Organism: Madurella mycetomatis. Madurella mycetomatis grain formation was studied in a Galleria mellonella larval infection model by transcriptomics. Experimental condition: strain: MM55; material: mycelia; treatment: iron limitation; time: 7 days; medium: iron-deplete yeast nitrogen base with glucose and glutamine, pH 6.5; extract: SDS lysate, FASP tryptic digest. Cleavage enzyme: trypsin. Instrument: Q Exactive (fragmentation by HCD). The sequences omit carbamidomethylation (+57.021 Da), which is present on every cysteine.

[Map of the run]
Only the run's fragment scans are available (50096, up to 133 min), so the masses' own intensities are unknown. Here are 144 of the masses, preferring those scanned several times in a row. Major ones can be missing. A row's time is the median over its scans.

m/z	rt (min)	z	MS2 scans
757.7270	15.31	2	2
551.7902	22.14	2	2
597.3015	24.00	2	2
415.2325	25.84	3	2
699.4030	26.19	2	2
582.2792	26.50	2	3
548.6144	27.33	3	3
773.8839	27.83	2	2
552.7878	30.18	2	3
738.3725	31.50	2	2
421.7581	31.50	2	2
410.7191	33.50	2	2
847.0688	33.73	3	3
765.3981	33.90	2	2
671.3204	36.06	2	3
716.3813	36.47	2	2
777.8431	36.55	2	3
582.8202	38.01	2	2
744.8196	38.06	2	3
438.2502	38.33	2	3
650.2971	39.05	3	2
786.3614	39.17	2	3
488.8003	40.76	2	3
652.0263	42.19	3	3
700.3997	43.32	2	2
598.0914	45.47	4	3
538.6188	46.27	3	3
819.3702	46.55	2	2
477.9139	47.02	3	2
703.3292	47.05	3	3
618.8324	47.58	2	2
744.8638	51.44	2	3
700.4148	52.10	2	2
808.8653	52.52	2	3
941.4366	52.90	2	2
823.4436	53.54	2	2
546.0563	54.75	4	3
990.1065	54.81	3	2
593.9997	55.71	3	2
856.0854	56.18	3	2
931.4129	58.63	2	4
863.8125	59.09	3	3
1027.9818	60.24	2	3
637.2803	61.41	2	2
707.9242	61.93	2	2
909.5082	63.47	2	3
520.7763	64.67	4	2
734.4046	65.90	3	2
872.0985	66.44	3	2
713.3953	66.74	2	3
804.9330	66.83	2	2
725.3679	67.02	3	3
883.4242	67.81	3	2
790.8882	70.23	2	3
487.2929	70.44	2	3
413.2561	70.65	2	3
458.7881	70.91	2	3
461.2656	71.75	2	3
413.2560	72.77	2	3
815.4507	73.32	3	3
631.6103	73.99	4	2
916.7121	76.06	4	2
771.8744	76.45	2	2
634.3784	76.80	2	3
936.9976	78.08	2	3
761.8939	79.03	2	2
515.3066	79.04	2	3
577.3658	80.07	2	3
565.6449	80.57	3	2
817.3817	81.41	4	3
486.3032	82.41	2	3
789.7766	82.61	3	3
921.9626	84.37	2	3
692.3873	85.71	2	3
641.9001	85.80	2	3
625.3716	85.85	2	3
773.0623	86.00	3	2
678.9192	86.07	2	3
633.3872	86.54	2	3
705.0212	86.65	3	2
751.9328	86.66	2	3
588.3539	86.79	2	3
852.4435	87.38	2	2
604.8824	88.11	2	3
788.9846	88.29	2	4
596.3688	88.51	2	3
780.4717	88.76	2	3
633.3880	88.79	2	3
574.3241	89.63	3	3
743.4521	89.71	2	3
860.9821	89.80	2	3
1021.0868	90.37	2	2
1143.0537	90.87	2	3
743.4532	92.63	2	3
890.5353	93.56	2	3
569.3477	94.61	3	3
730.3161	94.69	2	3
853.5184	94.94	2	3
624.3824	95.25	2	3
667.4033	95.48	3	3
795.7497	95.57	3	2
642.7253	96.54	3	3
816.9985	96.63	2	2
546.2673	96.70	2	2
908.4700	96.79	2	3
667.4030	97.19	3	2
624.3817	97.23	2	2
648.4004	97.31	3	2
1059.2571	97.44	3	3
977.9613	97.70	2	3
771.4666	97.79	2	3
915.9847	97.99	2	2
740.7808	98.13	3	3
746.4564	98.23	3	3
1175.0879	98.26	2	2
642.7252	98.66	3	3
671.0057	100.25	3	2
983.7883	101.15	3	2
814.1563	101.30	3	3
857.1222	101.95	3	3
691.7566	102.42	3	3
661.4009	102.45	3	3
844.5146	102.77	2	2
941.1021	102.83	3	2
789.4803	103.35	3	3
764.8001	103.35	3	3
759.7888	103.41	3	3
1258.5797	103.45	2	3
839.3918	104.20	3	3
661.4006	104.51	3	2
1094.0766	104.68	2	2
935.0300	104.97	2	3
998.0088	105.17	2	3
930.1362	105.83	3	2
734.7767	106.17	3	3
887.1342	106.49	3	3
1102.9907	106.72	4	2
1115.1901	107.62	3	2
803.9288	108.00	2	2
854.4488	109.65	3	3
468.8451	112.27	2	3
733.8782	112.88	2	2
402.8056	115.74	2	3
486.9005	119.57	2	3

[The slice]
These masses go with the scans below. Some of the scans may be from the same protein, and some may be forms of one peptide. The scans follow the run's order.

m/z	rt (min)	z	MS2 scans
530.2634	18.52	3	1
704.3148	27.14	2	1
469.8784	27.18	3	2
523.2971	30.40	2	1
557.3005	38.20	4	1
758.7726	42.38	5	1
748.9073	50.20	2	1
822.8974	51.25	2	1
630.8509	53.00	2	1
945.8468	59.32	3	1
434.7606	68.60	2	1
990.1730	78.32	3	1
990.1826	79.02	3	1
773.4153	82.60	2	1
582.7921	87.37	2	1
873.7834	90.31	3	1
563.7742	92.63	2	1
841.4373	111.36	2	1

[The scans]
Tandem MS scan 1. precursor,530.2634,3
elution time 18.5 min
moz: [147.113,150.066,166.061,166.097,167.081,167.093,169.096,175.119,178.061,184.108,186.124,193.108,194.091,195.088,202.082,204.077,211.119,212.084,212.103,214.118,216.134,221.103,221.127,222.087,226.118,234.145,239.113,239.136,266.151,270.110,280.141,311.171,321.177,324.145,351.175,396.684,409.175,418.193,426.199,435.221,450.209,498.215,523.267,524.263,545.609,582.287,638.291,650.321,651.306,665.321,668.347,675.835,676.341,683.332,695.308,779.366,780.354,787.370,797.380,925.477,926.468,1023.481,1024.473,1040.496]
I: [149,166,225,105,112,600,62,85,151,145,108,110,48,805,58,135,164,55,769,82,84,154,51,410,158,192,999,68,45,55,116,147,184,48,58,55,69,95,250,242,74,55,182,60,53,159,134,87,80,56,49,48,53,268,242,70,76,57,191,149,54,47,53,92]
Sequence: THPNVDKNTFNSSK (high)
Protein: Coatomer subunit delta (MMYC01_203060, A0A175W5N8)
Fragment ions: {"147.11": "y(1)", "211.12": "a(2)", "216.13": "y(2)-H2O", "221.10": "b(2)-H2O", "234.15": "y(2)", "239.11": "b(2)", "311.17": "int(PNV)", "321.18": "y(3)", "324.15": "b(6)-NH3++", "418.19": "y(4)-NH3", "426.20": "int(PNVD)", "435.22": "y(4)", "450.21": "b(4)", "524.26": "precursor-H2O+++", "582.29": "y(5)", "665.32": "y(6)-H2O", "675.84": "y(12)++", "676.34": "y(12)++ iso1", "683.33": "y(6)", "779.37": "y(7)-H2O", "780.35": "y(7)-NH3", "797.38": "y(7)", "925.48": "y(8)", "1023.48": "y(9)-NH3", "1040.50": "y(9)"}
Another precursor seems to contribute: AAHAM[Oxidation]ENGPGDYNAR [z=3] - y(1) 175.12, b(3) 280.14, b(4) 351.18, b(5) 498.22, y(5) 638.29, y(6) 695.31

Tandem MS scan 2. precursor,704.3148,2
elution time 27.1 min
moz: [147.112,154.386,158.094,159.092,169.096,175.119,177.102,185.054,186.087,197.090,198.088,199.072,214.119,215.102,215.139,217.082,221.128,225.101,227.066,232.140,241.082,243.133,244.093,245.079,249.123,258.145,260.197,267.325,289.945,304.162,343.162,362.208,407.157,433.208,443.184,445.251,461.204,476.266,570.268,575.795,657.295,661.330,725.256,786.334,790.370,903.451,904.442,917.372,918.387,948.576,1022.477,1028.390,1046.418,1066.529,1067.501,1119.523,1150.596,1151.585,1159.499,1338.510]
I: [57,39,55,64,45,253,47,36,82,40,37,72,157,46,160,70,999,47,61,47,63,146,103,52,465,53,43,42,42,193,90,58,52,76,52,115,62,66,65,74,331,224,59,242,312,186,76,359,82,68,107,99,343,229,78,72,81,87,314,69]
Sequence: TFLEMESHEER (high)
Protein: Coatomer subunit delta (MMYC01_203060, A0A175W5N8)
Fragment ions: {"158.09": "y(1)-NH3", "175.12": "y(1)", "199.07": "int(ES-H2O)", "215.14": "int(LE-CO)", "217.08": "int(ES)", "221.13": "a(2)", "243.13": "int(LE)", "249.12": "b(2)", "304.16": "y(2)", "362.21": "b(3)", "433.21": "y(3)", "570.27": "y(4)", "657.30": "y(5)", "786.33": "y(6)", "917.37": "y(7)", "1046.42": "y(8)", "1159.50": "y(9)"}

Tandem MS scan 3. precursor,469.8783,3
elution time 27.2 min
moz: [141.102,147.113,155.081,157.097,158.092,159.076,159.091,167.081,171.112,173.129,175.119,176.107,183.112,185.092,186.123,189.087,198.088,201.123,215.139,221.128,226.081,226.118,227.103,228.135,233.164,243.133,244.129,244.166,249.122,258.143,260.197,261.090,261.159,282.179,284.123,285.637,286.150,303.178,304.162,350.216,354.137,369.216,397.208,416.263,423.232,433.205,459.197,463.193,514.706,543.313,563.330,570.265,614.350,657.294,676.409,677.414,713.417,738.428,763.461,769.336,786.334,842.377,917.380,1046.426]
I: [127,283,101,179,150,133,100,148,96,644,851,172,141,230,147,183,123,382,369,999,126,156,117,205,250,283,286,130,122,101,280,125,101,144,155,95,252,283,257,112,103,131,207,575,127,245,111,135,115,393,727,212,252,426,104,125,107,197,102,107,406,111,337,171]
The same neutral mass as scan 2, in a different charge state and at about the same time. The peaks in common include that scan's y(1), y(2), y(3), y(4), y(5), y(6), y(7) and y(8).
Sequence: TFLEMESHEER (high)
Protein: Coatomer subunit delta (MMYC01_203060, A0A175W5N8)
Fragment ions: {"158.09": "y(1)-NH3", "175.12": "y(1)", "221.13": "a(2)", "249.12": "b(2)", "285.64": "y(4)++", "286.15": "y(2)-H2O", "304.16": "y(2)", "433.21": "y(3)", "459.20": "y(7)++", "514.71": "y(8)-H2O++", "570.27": "y(4)", "657.29": "y(5)", "786.33": "y(6)", "917.38": "y(7)", "1046.43": "y(8)"}

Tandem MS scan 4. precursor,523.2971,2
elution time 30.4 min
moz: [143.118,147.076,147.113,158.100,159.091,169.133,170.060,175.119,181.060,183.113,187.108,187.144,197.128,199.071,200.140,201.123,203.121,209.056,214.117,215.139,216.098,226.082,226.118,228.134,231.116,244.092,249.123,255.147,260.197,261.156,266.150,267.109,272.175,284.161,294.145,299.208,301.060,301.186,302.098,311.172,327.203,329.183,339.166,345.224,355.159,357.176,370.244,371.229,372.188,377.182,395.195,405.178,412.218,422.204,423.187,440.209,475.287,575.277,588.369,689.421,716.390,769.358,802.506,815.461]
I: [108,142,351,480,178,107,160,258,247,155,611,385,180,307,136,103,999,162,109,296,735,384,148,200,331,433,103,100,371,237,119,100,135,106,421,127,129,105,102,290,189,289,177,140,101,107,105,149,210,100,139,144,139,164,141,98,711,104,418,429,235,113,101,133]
Sequence: ENLTISQIK (high)
Protein: Coatomer subunit delta (MMYC01_203060, A0A175W5N8)
Fragment ions: {"147.11": "y(1)", "216.10": "a(2)", "226.08": "b(2)-H2O", "244.09": "b(2)", "260.20": "y(2)", "329.18": "a(3)", "339.17": "b(3)-H2O", "357.18": "b(3)", "370.24": "y(3)-H2O", "371.23": "y(3)-NH3", "440.21": "b(4)-H2O", "475.29": "y(4)", "588.37": "y(5)", "689.42": "y(6)", "802.51": "y(7)"}

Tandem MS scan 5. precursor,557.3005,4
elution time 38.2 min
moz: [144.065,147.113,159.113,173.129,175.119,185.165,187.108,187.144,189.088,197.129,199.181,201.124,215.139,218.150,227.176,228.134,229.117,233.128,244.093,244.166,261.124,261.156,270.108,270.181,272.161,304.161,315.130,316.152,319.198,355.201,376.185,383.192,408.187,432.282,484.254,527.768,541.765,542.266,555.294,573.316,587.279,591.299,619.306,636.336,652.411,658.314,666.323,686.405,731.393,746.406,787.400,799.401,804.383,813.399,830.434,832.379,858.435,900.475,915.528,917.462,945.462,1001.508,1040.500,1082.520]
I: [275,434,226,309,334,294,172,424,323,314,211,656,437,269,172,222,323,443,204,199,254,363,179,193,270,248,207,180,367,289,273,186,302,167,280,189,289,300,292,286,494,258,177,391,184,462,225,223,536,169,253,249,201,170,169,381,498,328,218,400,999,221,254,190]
Sequence: VSSSLDRDAIHVTVNEAITAK (fairly high)
Protein: Coatomer subunit delta (MMYC01_203060, A0A175W5N8)
Fragment ions: {"147.11": "y(1)", "159.11": "a(2)", "187.11": "b(2)", "201.12": "y(2)-NH3", "218.15": "y(2)", "319.20": "y(3)", "432.28": "y(4)", "591.30": "b(11)++", "746.41": "y(7)"}

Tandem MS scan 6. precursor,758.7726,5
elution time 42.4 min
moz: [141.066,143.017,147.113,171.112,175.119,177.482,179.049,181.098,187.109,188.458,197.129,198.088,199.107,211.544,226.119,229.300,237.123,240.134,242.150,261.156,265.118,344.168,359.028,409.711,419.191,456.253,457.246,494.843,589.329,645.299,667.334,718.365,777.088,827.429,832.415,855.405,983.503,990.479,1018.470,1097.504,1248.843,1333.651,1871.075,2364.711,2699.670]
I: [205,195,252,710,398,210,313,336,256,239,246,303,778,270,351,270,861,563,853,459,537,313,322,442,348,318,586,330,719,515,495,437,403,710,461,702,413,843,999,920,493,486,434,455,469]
Sequence: GTGMSRPPAYPTYTPPVRPAVTETYDTYEAEKNK with an M+2 precursor (low)
Protein: Coatomer subunit delta (MMYC01_203060, A0A175W5N8), if the peptide is right
Fragment ions: {"141.07": "b(2)-H2O", "147.11": "y(1)", "198.09": "b(3)-H2O", "240.13": "y(6)+++", "261.16": "y(2)", "344.17": "b(7)++", "589.33": "y(5)", "718.37": "y(6)", "855.41": "b(9)", "990.48": "a(10)", "1018.47": "b(10)", "1097.50": "y(9)"}

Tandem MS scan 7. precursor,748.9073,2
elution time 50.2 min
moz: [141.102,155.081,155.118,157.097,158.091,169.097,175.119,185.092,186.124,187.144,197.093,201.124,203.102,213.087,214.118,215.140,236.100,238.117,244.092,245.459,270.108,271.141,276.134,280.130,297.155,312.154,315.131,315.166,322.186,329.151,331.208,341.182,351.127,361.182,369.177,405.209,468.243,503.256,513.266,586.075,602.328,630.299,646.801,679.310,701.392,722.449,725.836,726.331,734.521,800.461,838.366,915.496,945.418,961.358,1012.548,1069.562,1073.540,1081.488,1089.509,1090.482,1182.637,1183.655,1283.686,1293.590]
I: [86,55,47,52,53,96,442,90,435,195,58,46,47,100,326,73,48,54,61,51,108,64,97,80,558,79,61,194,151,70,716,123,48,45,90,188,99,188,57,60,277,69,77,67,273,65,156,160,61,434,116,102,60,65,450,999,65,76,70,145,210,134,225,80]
Sequence: NVTIGPDVVVGDGVR (high)
Protein: Mannose-1-phosphate guanyltransferase (MMYC01_202728, A0A175WDH5)
Fragment ions: {"155.08": "int(GP)", "157.10": "int(VG)", "158.09": "y(1)-NH3", "175.12": "y(1)", "185.09": "int(PD-CO)", "186.12": "a(2)", "187.14": "int(TI-CO)", "197.09": "b(2)-NH3", "201.12": "int(VT)", "213.09": "int(PD)", "214.12": "b(2)", "215.14": "int(TI)", "270.11": "int(GPD)", "297.16": "b(3)-H2O", "312.15": "int(PDV)", "315.17": "b(3)", "331.21": "y(3)", "369.18": "int(GPDV)", "468.24": "b(5)-NH3", "503.26": "y(5)", "602.33": "y(6)", "701.39": "y(7)", "800.46": "y(8)", "915.50": "y(9)", "1012.55": "y(10)", "1069.56": "y(11)", "1182.64": "y(12)", "1283.69": "y(13)"}

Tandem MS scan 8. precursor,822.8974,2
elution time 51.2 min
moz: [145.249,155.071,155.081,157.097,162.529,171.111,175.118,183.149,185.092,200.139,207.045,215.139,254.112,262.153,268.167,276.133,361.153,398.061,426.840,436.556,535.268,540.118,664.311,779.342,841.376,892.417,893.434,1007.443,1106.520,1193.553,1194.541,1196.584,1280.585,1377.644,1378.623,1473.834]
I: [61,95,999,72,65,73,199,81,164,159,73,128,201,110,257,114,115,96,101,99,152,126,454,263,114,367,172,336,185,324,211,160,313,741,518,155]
Sequence: PGLPSSVDLDECISR (high)
Protein: Serine/threonine-protein phosphatase (MMYC01_201584, A0A175WBM4)
Fragment ions: {"155.08": "b(2)", "157.10": "int(PS-CO)", "175.12": "y(1)", "185.09": "int(PS)", "262.15": "y(2)", "268.17": "b(3)", "361.15": "int(CIS)", "535.27": "y(4)", "664.31": "y(5)", "779.34": "y(6)", "892.42": "y(7)", "1007.44": "y(8)", "1106.52": "y(9)", "1193.55": "y(10)", "1280.59": "y(11)", "1377.64": "y(12)"}

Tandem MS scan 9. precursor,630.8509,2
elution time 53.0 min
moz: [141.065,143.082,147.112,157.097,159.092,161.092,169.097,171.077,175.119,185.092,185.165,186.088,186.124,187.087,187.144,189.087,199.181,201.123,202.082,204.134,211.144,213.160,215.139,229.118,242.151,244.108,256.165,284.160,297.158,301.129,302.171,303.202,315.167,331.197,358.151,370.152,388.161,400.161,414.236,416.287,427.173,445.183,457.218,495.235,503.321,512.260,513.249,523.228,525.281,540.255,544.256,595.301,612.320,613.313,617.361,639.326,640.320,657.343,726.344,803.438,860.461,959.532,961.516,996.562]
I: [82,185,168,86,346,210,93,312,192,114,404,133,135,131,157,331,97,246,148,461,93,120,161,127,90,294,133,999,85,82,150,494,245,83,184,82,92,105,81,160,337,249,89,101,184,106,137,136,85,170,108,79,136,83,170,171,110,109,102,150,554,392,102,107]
Sequence: STIVGWNSIVGK (high)
Protein: Mannose-1-phosphate guanyltransferase (MMYC01_202728, A0A175WDH5)
Fragment ions: {"147.11": "y(1)", "157.10": "int(VG)", "159.09": "imm. W", "161.09": "a(2)", "171.08": "b(2)-H2O", "185.17": "int(IV-CO)", "186.12": "y(2)-H2O", "187.14": "int(TI-CO)", "189.09": "b(2)", "201.12": "int(SI)", "202.08": "int(NS)", "204.13": "y(2)", "213.16": "int(IV)", "215.14": "int(TI)", "244.11": "int(GW)", "284.16": "b(3)-H2O", "297.16": "int(NSI-H2O)", "301.13": "int(WN)", "302.17": "b(3)", "303.20": "y(3)", "315.17": "int(NSI)", "358.15": "int(GWN)", "370.15": "int(WNS-H2O)", "388.16": "int(WNS)", "414.24": "int(NSIV)", "416.29": "y(4)", "445.18": "int(GWNS)", "457.22": "int(VGWN)", "503.32": "y(5)", "617.36": "y(6)", "803.44": "y(7)", "860.46": "y(8)", "959.53": "y(9)"}

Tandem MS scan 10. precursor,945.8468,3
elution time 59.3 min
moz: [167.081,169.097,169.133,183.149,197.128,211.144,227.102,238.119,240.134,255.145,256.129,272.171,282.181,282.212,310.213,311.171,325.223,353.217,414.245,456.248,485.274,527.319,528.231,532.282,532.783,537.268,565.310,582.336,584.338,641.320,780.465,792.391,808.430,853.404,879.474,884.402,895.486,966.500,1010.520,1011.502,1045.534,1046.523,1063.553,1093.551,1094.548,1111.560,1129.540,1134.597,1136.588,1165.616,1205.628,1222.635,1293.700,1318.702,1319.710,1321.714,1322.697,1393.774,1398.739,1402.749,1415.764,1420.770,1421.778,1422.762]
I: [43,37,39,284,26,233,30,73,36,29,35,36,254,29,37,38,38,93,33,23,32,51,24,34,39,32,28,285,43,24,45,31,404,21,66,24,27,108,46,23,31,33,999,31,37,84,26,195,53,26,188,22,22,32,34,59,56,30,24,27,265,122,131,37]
Sequence: VKGELGPVDDTPLVPIAAPSAPEPAAAPR (high)
Protein: Coatomer subunit delta (MMYC01_203060, A0A175W5N8)
Fragment ions: {"169.10": "int(AP)", "169.13": "int(PV-CO)", "197.13": "int(PV)", "211.14": "b(2)-NH3", "227.10": "int(PE)", "238.12": "int(APS-H2O)", "240.13": "int(AAP)", "255.15": "y(2)-NH3", "256.13": "int(APS)", "272.17": "y(2)", "282.18": "int(PIA)", "310.21": "int(PLV)", "311.17": "int(PAAA)", "353.22": "int(PIAA)", "414.25": "y(4)", "485.27": "y(5)", "527.32": "b(5)", "528.23": "int(PVDDT)", "532.28": "y(11)++", "532.78": "y(11)++ iso1", "537.27": "int(PEPAAA)", "565.31": "y(6)-NH3", "582.34": "y(6)", "584.34": "b(6)", "780.47": "b(8)", "808.43": "y(8)", "879.47": "y(9)", "895.49": "b(9)", "966.50": "y(10)", "1010.52": "b(10)", "1045.53": "y(11)-H2O", "1046.52": "y(11)-NH3", "1063.55": "y(11)", "1093.55": "b(11)-H2O", "1094.55": "b(11)-NH3", "1111.56": "b(11)", "1134.60": "y(12)", "1205.63": "y(13)", "1293.70": "a(13)", "1318.70": "y(14)", "1319.71": "y(14) iso1", "1321.71": "b(13)", "1322.70": "b(28)-NH3++", "1398.74": "y(15)-NH3", "1402.75": "b(14)-H2O", "1415.76": "y(15)", "1420.77": "b(14)", "1421.78": "b(14) iso1"}

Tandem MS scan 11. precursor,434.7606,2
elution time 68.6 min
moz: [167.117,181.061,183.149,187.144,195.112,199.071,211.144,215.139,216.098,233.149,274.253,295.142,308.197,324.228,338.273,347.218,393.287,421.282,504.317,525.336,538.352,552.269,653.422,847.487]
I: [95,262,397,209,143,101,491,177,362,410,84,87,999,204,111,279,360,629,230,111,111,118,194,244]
Sequence: IPLPSQLT (fairly high)
Protein: Serine/threonine-protein phosphatase (MMYC01_201584, A0A175WBM4)
Fragment ions: {"183.15": "a(2)", "211.14": "b(2)", "215.14": "y(2)-H2O", "233.15": "y(2)", "308.20": "int(PLP)", "324.23": "b(3)", "393.29": "a(4)", "421.28": "b(4)"}

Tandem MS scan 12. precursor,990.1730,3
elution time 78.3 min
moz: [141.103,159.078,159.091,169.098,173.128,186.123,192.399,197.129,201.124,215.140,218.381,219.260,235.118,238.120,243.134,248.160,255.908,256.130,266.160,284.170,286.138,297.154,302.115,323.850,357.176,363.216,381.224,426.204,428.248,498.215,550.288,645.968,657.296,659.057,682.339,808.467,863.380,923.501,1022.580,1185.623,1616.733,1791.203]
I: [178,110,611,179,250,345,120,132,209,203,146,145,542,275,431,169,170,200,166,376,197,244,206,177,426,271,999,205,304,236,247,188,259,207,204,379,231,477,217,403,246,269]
Sequence: LENVTVLGDDVTIGDEIYVN[Deamidated]GGSILPHK (fairly high)
Protein: Mannose-1-phosphate guanyltransferase (MMYC01_202728, A0A175WDH5)
Fragment ions: {"215.14": "a(2)", "243.13": "b(2)", "266.16": "y(2)-H2O", "284.17": "y(2)", "286.14": "int(LGD)", "357.18": "b(3)", "363.22": "y(3)-H2O", "381.22": "y(3)", "808.47": "y(8)", "923.50": "y(9)", "1185.62": "y(11)"}

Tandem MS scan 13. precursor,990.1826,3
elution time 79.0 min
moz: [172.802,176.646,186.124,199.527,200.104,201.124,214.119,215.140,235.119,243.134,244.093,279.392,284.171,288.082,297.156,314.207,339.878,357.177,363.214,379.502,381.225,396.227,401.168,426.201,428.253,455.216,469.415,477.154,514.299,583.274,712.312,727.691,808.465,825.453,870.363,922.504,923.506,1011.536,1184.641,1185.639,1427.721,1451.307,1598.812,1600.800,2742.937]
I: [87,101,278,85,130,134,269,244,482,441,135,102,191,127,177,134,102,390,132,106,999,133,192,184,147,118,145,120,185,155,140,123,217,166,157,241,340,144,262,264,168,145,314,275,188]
Sequence: LENVTVLGDDVTIGDEIYVNGGSILPHK with an M+1 precursor (fairly high)
Protein: Mannose-1-phosphate guanyltransferase (MMYC01_202728, A0A175WDH5)
Fragment ions: {"215.14": "a(2)", "243.13": "b(2)", "284.17": "y(2)", "288.08": "int(GDD)", "314.21": "int(TVL)", "357.18": "b(3)", "363.21": "y(3)-H2O", "381.23": "y(3)", "396.23": "y(8)-NH3++", "401.17": "int(LGDD)", "808.47": "y(8)", "922.50": "y(9)", "923.51": "y(9) iso1", "1184.64": "y(11)", "1185.64": "y(11) iso1", "1427.72": "y(27)++", "1598.81": "y(15)"}

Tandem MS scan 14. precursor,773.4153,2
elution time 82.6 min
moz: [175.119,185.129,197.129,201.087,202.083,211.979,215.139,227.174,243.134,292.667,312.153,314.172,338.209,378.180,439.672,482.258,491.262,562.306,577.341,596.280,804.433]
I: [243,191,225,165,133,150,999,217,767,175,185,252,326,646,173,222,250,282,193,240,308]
Sequence: ELLAESVIEAICAK (fairly high)
Protein: Serine/threonine-protein phosphatase (MMYC01_201584, A0A175WBM4)
Fragment ions: {"185.13": "int(LA)", "201.09": "int(AE)", "215.14": "a(2)", "227.17": "int(LL)", "243.13": "b(2)", "314.17": "int(LAE)", "338.21": "b(3)-H2O", "378.18": "y(3)", "491.26": "y(4)", "562.31": "y(5)", "804.43": "y(7)"}

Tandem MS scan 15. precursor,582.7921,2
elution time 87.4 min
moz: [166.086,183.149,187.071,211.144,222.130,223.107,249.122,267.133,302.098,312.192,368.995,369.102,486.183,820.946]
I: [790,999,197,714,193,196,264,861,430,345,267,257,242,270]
Sequence: ADDSSVLPITF (medium)
Protein: Coatomer subunit delta (MMYC01_203060, A0A175W5N8), if the peptide is right
Fragment ions: {"166.09": "y(1)", "183.15": "int(LP-CO)", "187.07": "b(2)", "211.14": "int(LP)", "249.12": "y(2)-H2O", "267.13": "y(2)", "302.10": "b(3)", "312.19": "int(PIT)"}

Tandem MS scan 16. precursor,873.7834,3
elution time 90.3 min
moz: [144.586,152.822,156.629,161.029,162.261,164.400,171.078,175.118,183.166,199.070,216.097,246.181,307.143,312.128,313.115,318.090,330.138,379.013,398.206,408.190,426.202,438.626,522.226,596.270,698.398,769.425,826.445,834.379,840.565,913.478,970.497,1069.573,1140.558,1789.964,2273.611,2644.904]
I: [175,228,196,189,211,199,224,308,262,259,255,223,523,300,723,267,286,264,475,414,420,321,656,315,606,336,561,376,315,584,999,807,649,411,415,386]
Sequence: QSNILQDIDSLHLFAQVVTSTCK with an M+2 precursor (fairly high)
Protein: Coatomer subunit delta (MMYC01_203060, A0A175W5N8)
Fragment ions: {"199.07": "b(2)-NH3", "216.10": "b(2)", "307.14": "y(2)", "312.13": "b(3)-H2O", "313.12": "b(3)-NH3", "330.14": "b(3)", "408.19": "y(3)", "426.20": "b(4)-NH3", "596.27": "y(5)", "1140.56": "y(10)"}

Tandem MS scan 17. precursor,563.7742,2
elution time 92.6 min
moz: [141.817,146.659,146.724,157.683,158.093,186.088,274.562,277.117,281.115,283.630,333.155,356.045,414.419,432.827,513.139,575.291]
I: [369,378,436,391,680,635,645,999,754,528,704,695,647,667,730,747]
Sequence: NAFELISAFD (medium)
Protein: Coatomer subunit delta (MMYC01_203060, A0A175W5N8), if the peptide is right
Fragment ions: {"158.09": "a(2)", "186.09": "b(2)", "281.12": "y(2)", "333.16": "b(3)", "575.29": "b(5)"}

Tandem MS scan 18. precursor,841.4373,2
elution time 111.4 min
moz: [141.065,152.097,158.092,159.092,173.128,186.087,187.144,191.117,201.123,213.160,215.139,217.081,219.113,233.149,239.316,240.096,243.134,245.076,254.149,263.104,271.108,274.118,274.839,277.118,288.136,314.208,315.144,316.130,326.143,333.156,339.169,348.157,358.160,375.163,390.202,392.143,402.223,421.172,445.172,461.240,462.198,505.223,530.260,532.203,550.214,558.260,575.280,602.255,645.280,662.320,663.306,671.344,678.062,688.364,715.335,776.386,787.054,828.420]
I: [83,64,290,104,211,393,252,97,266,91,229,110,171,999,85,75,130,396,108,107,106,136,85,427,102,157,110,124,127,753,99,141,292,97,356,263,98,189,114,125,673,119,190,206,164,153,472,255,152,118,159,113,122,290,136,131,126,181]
Sequence: NAFELISAFDELVTL (fairly high)
Protein: Coatomer subunit delta (MMYC01_203060, A0A175W5N8)
Fragment ions: {"158.09": "a(2)", "173.13": "int(IS-CO)", "186.09": "b(2)", "191.12": "int(AF-CO)", "201.12": "int(IS)", "213.16": "int(LV)", "215.14": "y(2)-H2O", "217.08": "int(DE-CO)", "219.11": "int(AF)", "233.15": "y(2)", "243.13": "int(EL)", "245.08": "int(DE)", "263.10": "int(FD)", "277.12": "int(FE)", "314.21": "y(3)-H2O", "315.14": "b(3)-H2O", "316.13": "b(3)-NH3", "333.16": "b(3)", "348.16": "int(AFE)", "358.16": "int(DEL)", "390.20": "int(FEL)", "392.14": "int(FDE)", "421.17": "int(SAFD)", "445.17": "b(4)-NH3", "461.24": "int(AFEL)", "462.20": "b(4)", "558.26": "b(5)-NH3", "575.28": "b(5)", "671.34": "b(6)-NH3", "688.36": "b(6)", "828.42": "b(8)-H2O"}

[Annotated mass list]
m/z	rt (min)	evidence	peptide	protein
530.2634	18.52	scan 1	THPNVDKNTFNSSK	Coatomer subunit delta (A0A175W5N8)
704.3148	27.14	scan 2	TFLEMESHEER	Coatomer subunit delta (A0A175W5N8)
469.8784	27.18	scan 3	TFLEMESHEER	Coatomer subunit delta (A0A175W5N8)
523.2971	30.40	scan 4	ENLTISQIK	Coatomer subunit delta (A0A175W5N8)
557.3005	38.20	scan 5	VSSSLDRDAIHVTVNEAITAK	Coatomer subunit delta (A0A175W5N8)
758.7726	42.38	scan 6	GTGMSRPPAYPTYTPPVRPAVTETYDTYEAEKNK with an M+2 precursor (uncertain)	Coatomer subunit delta (A0A175W5N8), if the peptide is right
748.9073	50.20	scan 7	NVTIGPDVVVGDGVR	Mannose-1-phosphate guanyltransferase (A0A175WDH5)
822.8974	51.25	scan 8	PGLPSSVDLDECISR	Serine/threonine-protein phosphatase (A0A175WBM4)
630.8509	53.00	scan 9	STIVGWNSIVGK	Mannose-1-phosphate guanyltransferase (A0A175WDH5)
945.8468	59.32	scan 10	VKGELGPVDDTPLVPIAAPSAPEPAAAPR	Coatomer subunit delta (A0A175W5N8)
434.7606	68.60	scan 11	IPLPSQLT	Serine/threonine-protein phosphatase (A0A175WBM4)
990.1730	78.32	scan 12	LENVTVLGDDVTIGDEIYVN[Deamidated]GGSILPHK	Mannose-1-phosphate guanyltransferase (A0A175WDH5)
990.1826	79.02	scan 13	LENVTVLGDDVTIGDEIYVNGGSILPHK with an M+1 precursor	Mannose-1-phosphate guanyltransferase (A0A175WDH5)
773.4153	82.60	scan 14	ELLAESVIEAICAK	Serine/threonine-protein phosphatase (A0A175WBM4)
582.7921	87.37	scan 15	ADDSSVLPITF (uncertain)	Coatomer subunit delta (A0A175W5N8), if the peptide is right
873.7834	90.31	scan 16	QSNILQDIDSLHLFAQVVTSTCK with an M+2 precursor	Coatomer subunit delta (A0A175W5N8)
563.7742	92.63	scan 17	NAFELISAFD (uncertain)	Coatomer subunit delta (A0A175W5N8), if the peptide is right
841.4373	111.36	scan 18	NAFELISAFDELVTL	Coatomer subunit delta (A0A175W5N8)

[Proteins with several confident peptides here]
- Scans 1, 2, 3, 4, 5, 10, 16 and 18: 7 peptides of Coatomer subunit delta (MMYC01_203060, A0A175W5N8). These scans cover residues 73-95, 105-119, 123-142, 238-287 and 331-344 of its 512 residues. Scans 6, 15 and 17 may belong here too.
- Scans 7, 9, 12 and 13: 3 peptides of Mannose-1-phosphate guanyltransferase (MMYC01_202728, A0A175WDH5). These scans cover residues 275-289, 309-320 and 324-351 of its 364 residues.
- Scans 8, 11 and 14: 3 peptides of Serine/threonine-protein phosphatase (MMYC01_201584, A0A175WBM4). These scans cover residues 2-16, 21-34 and 176-183 of its 344 residues.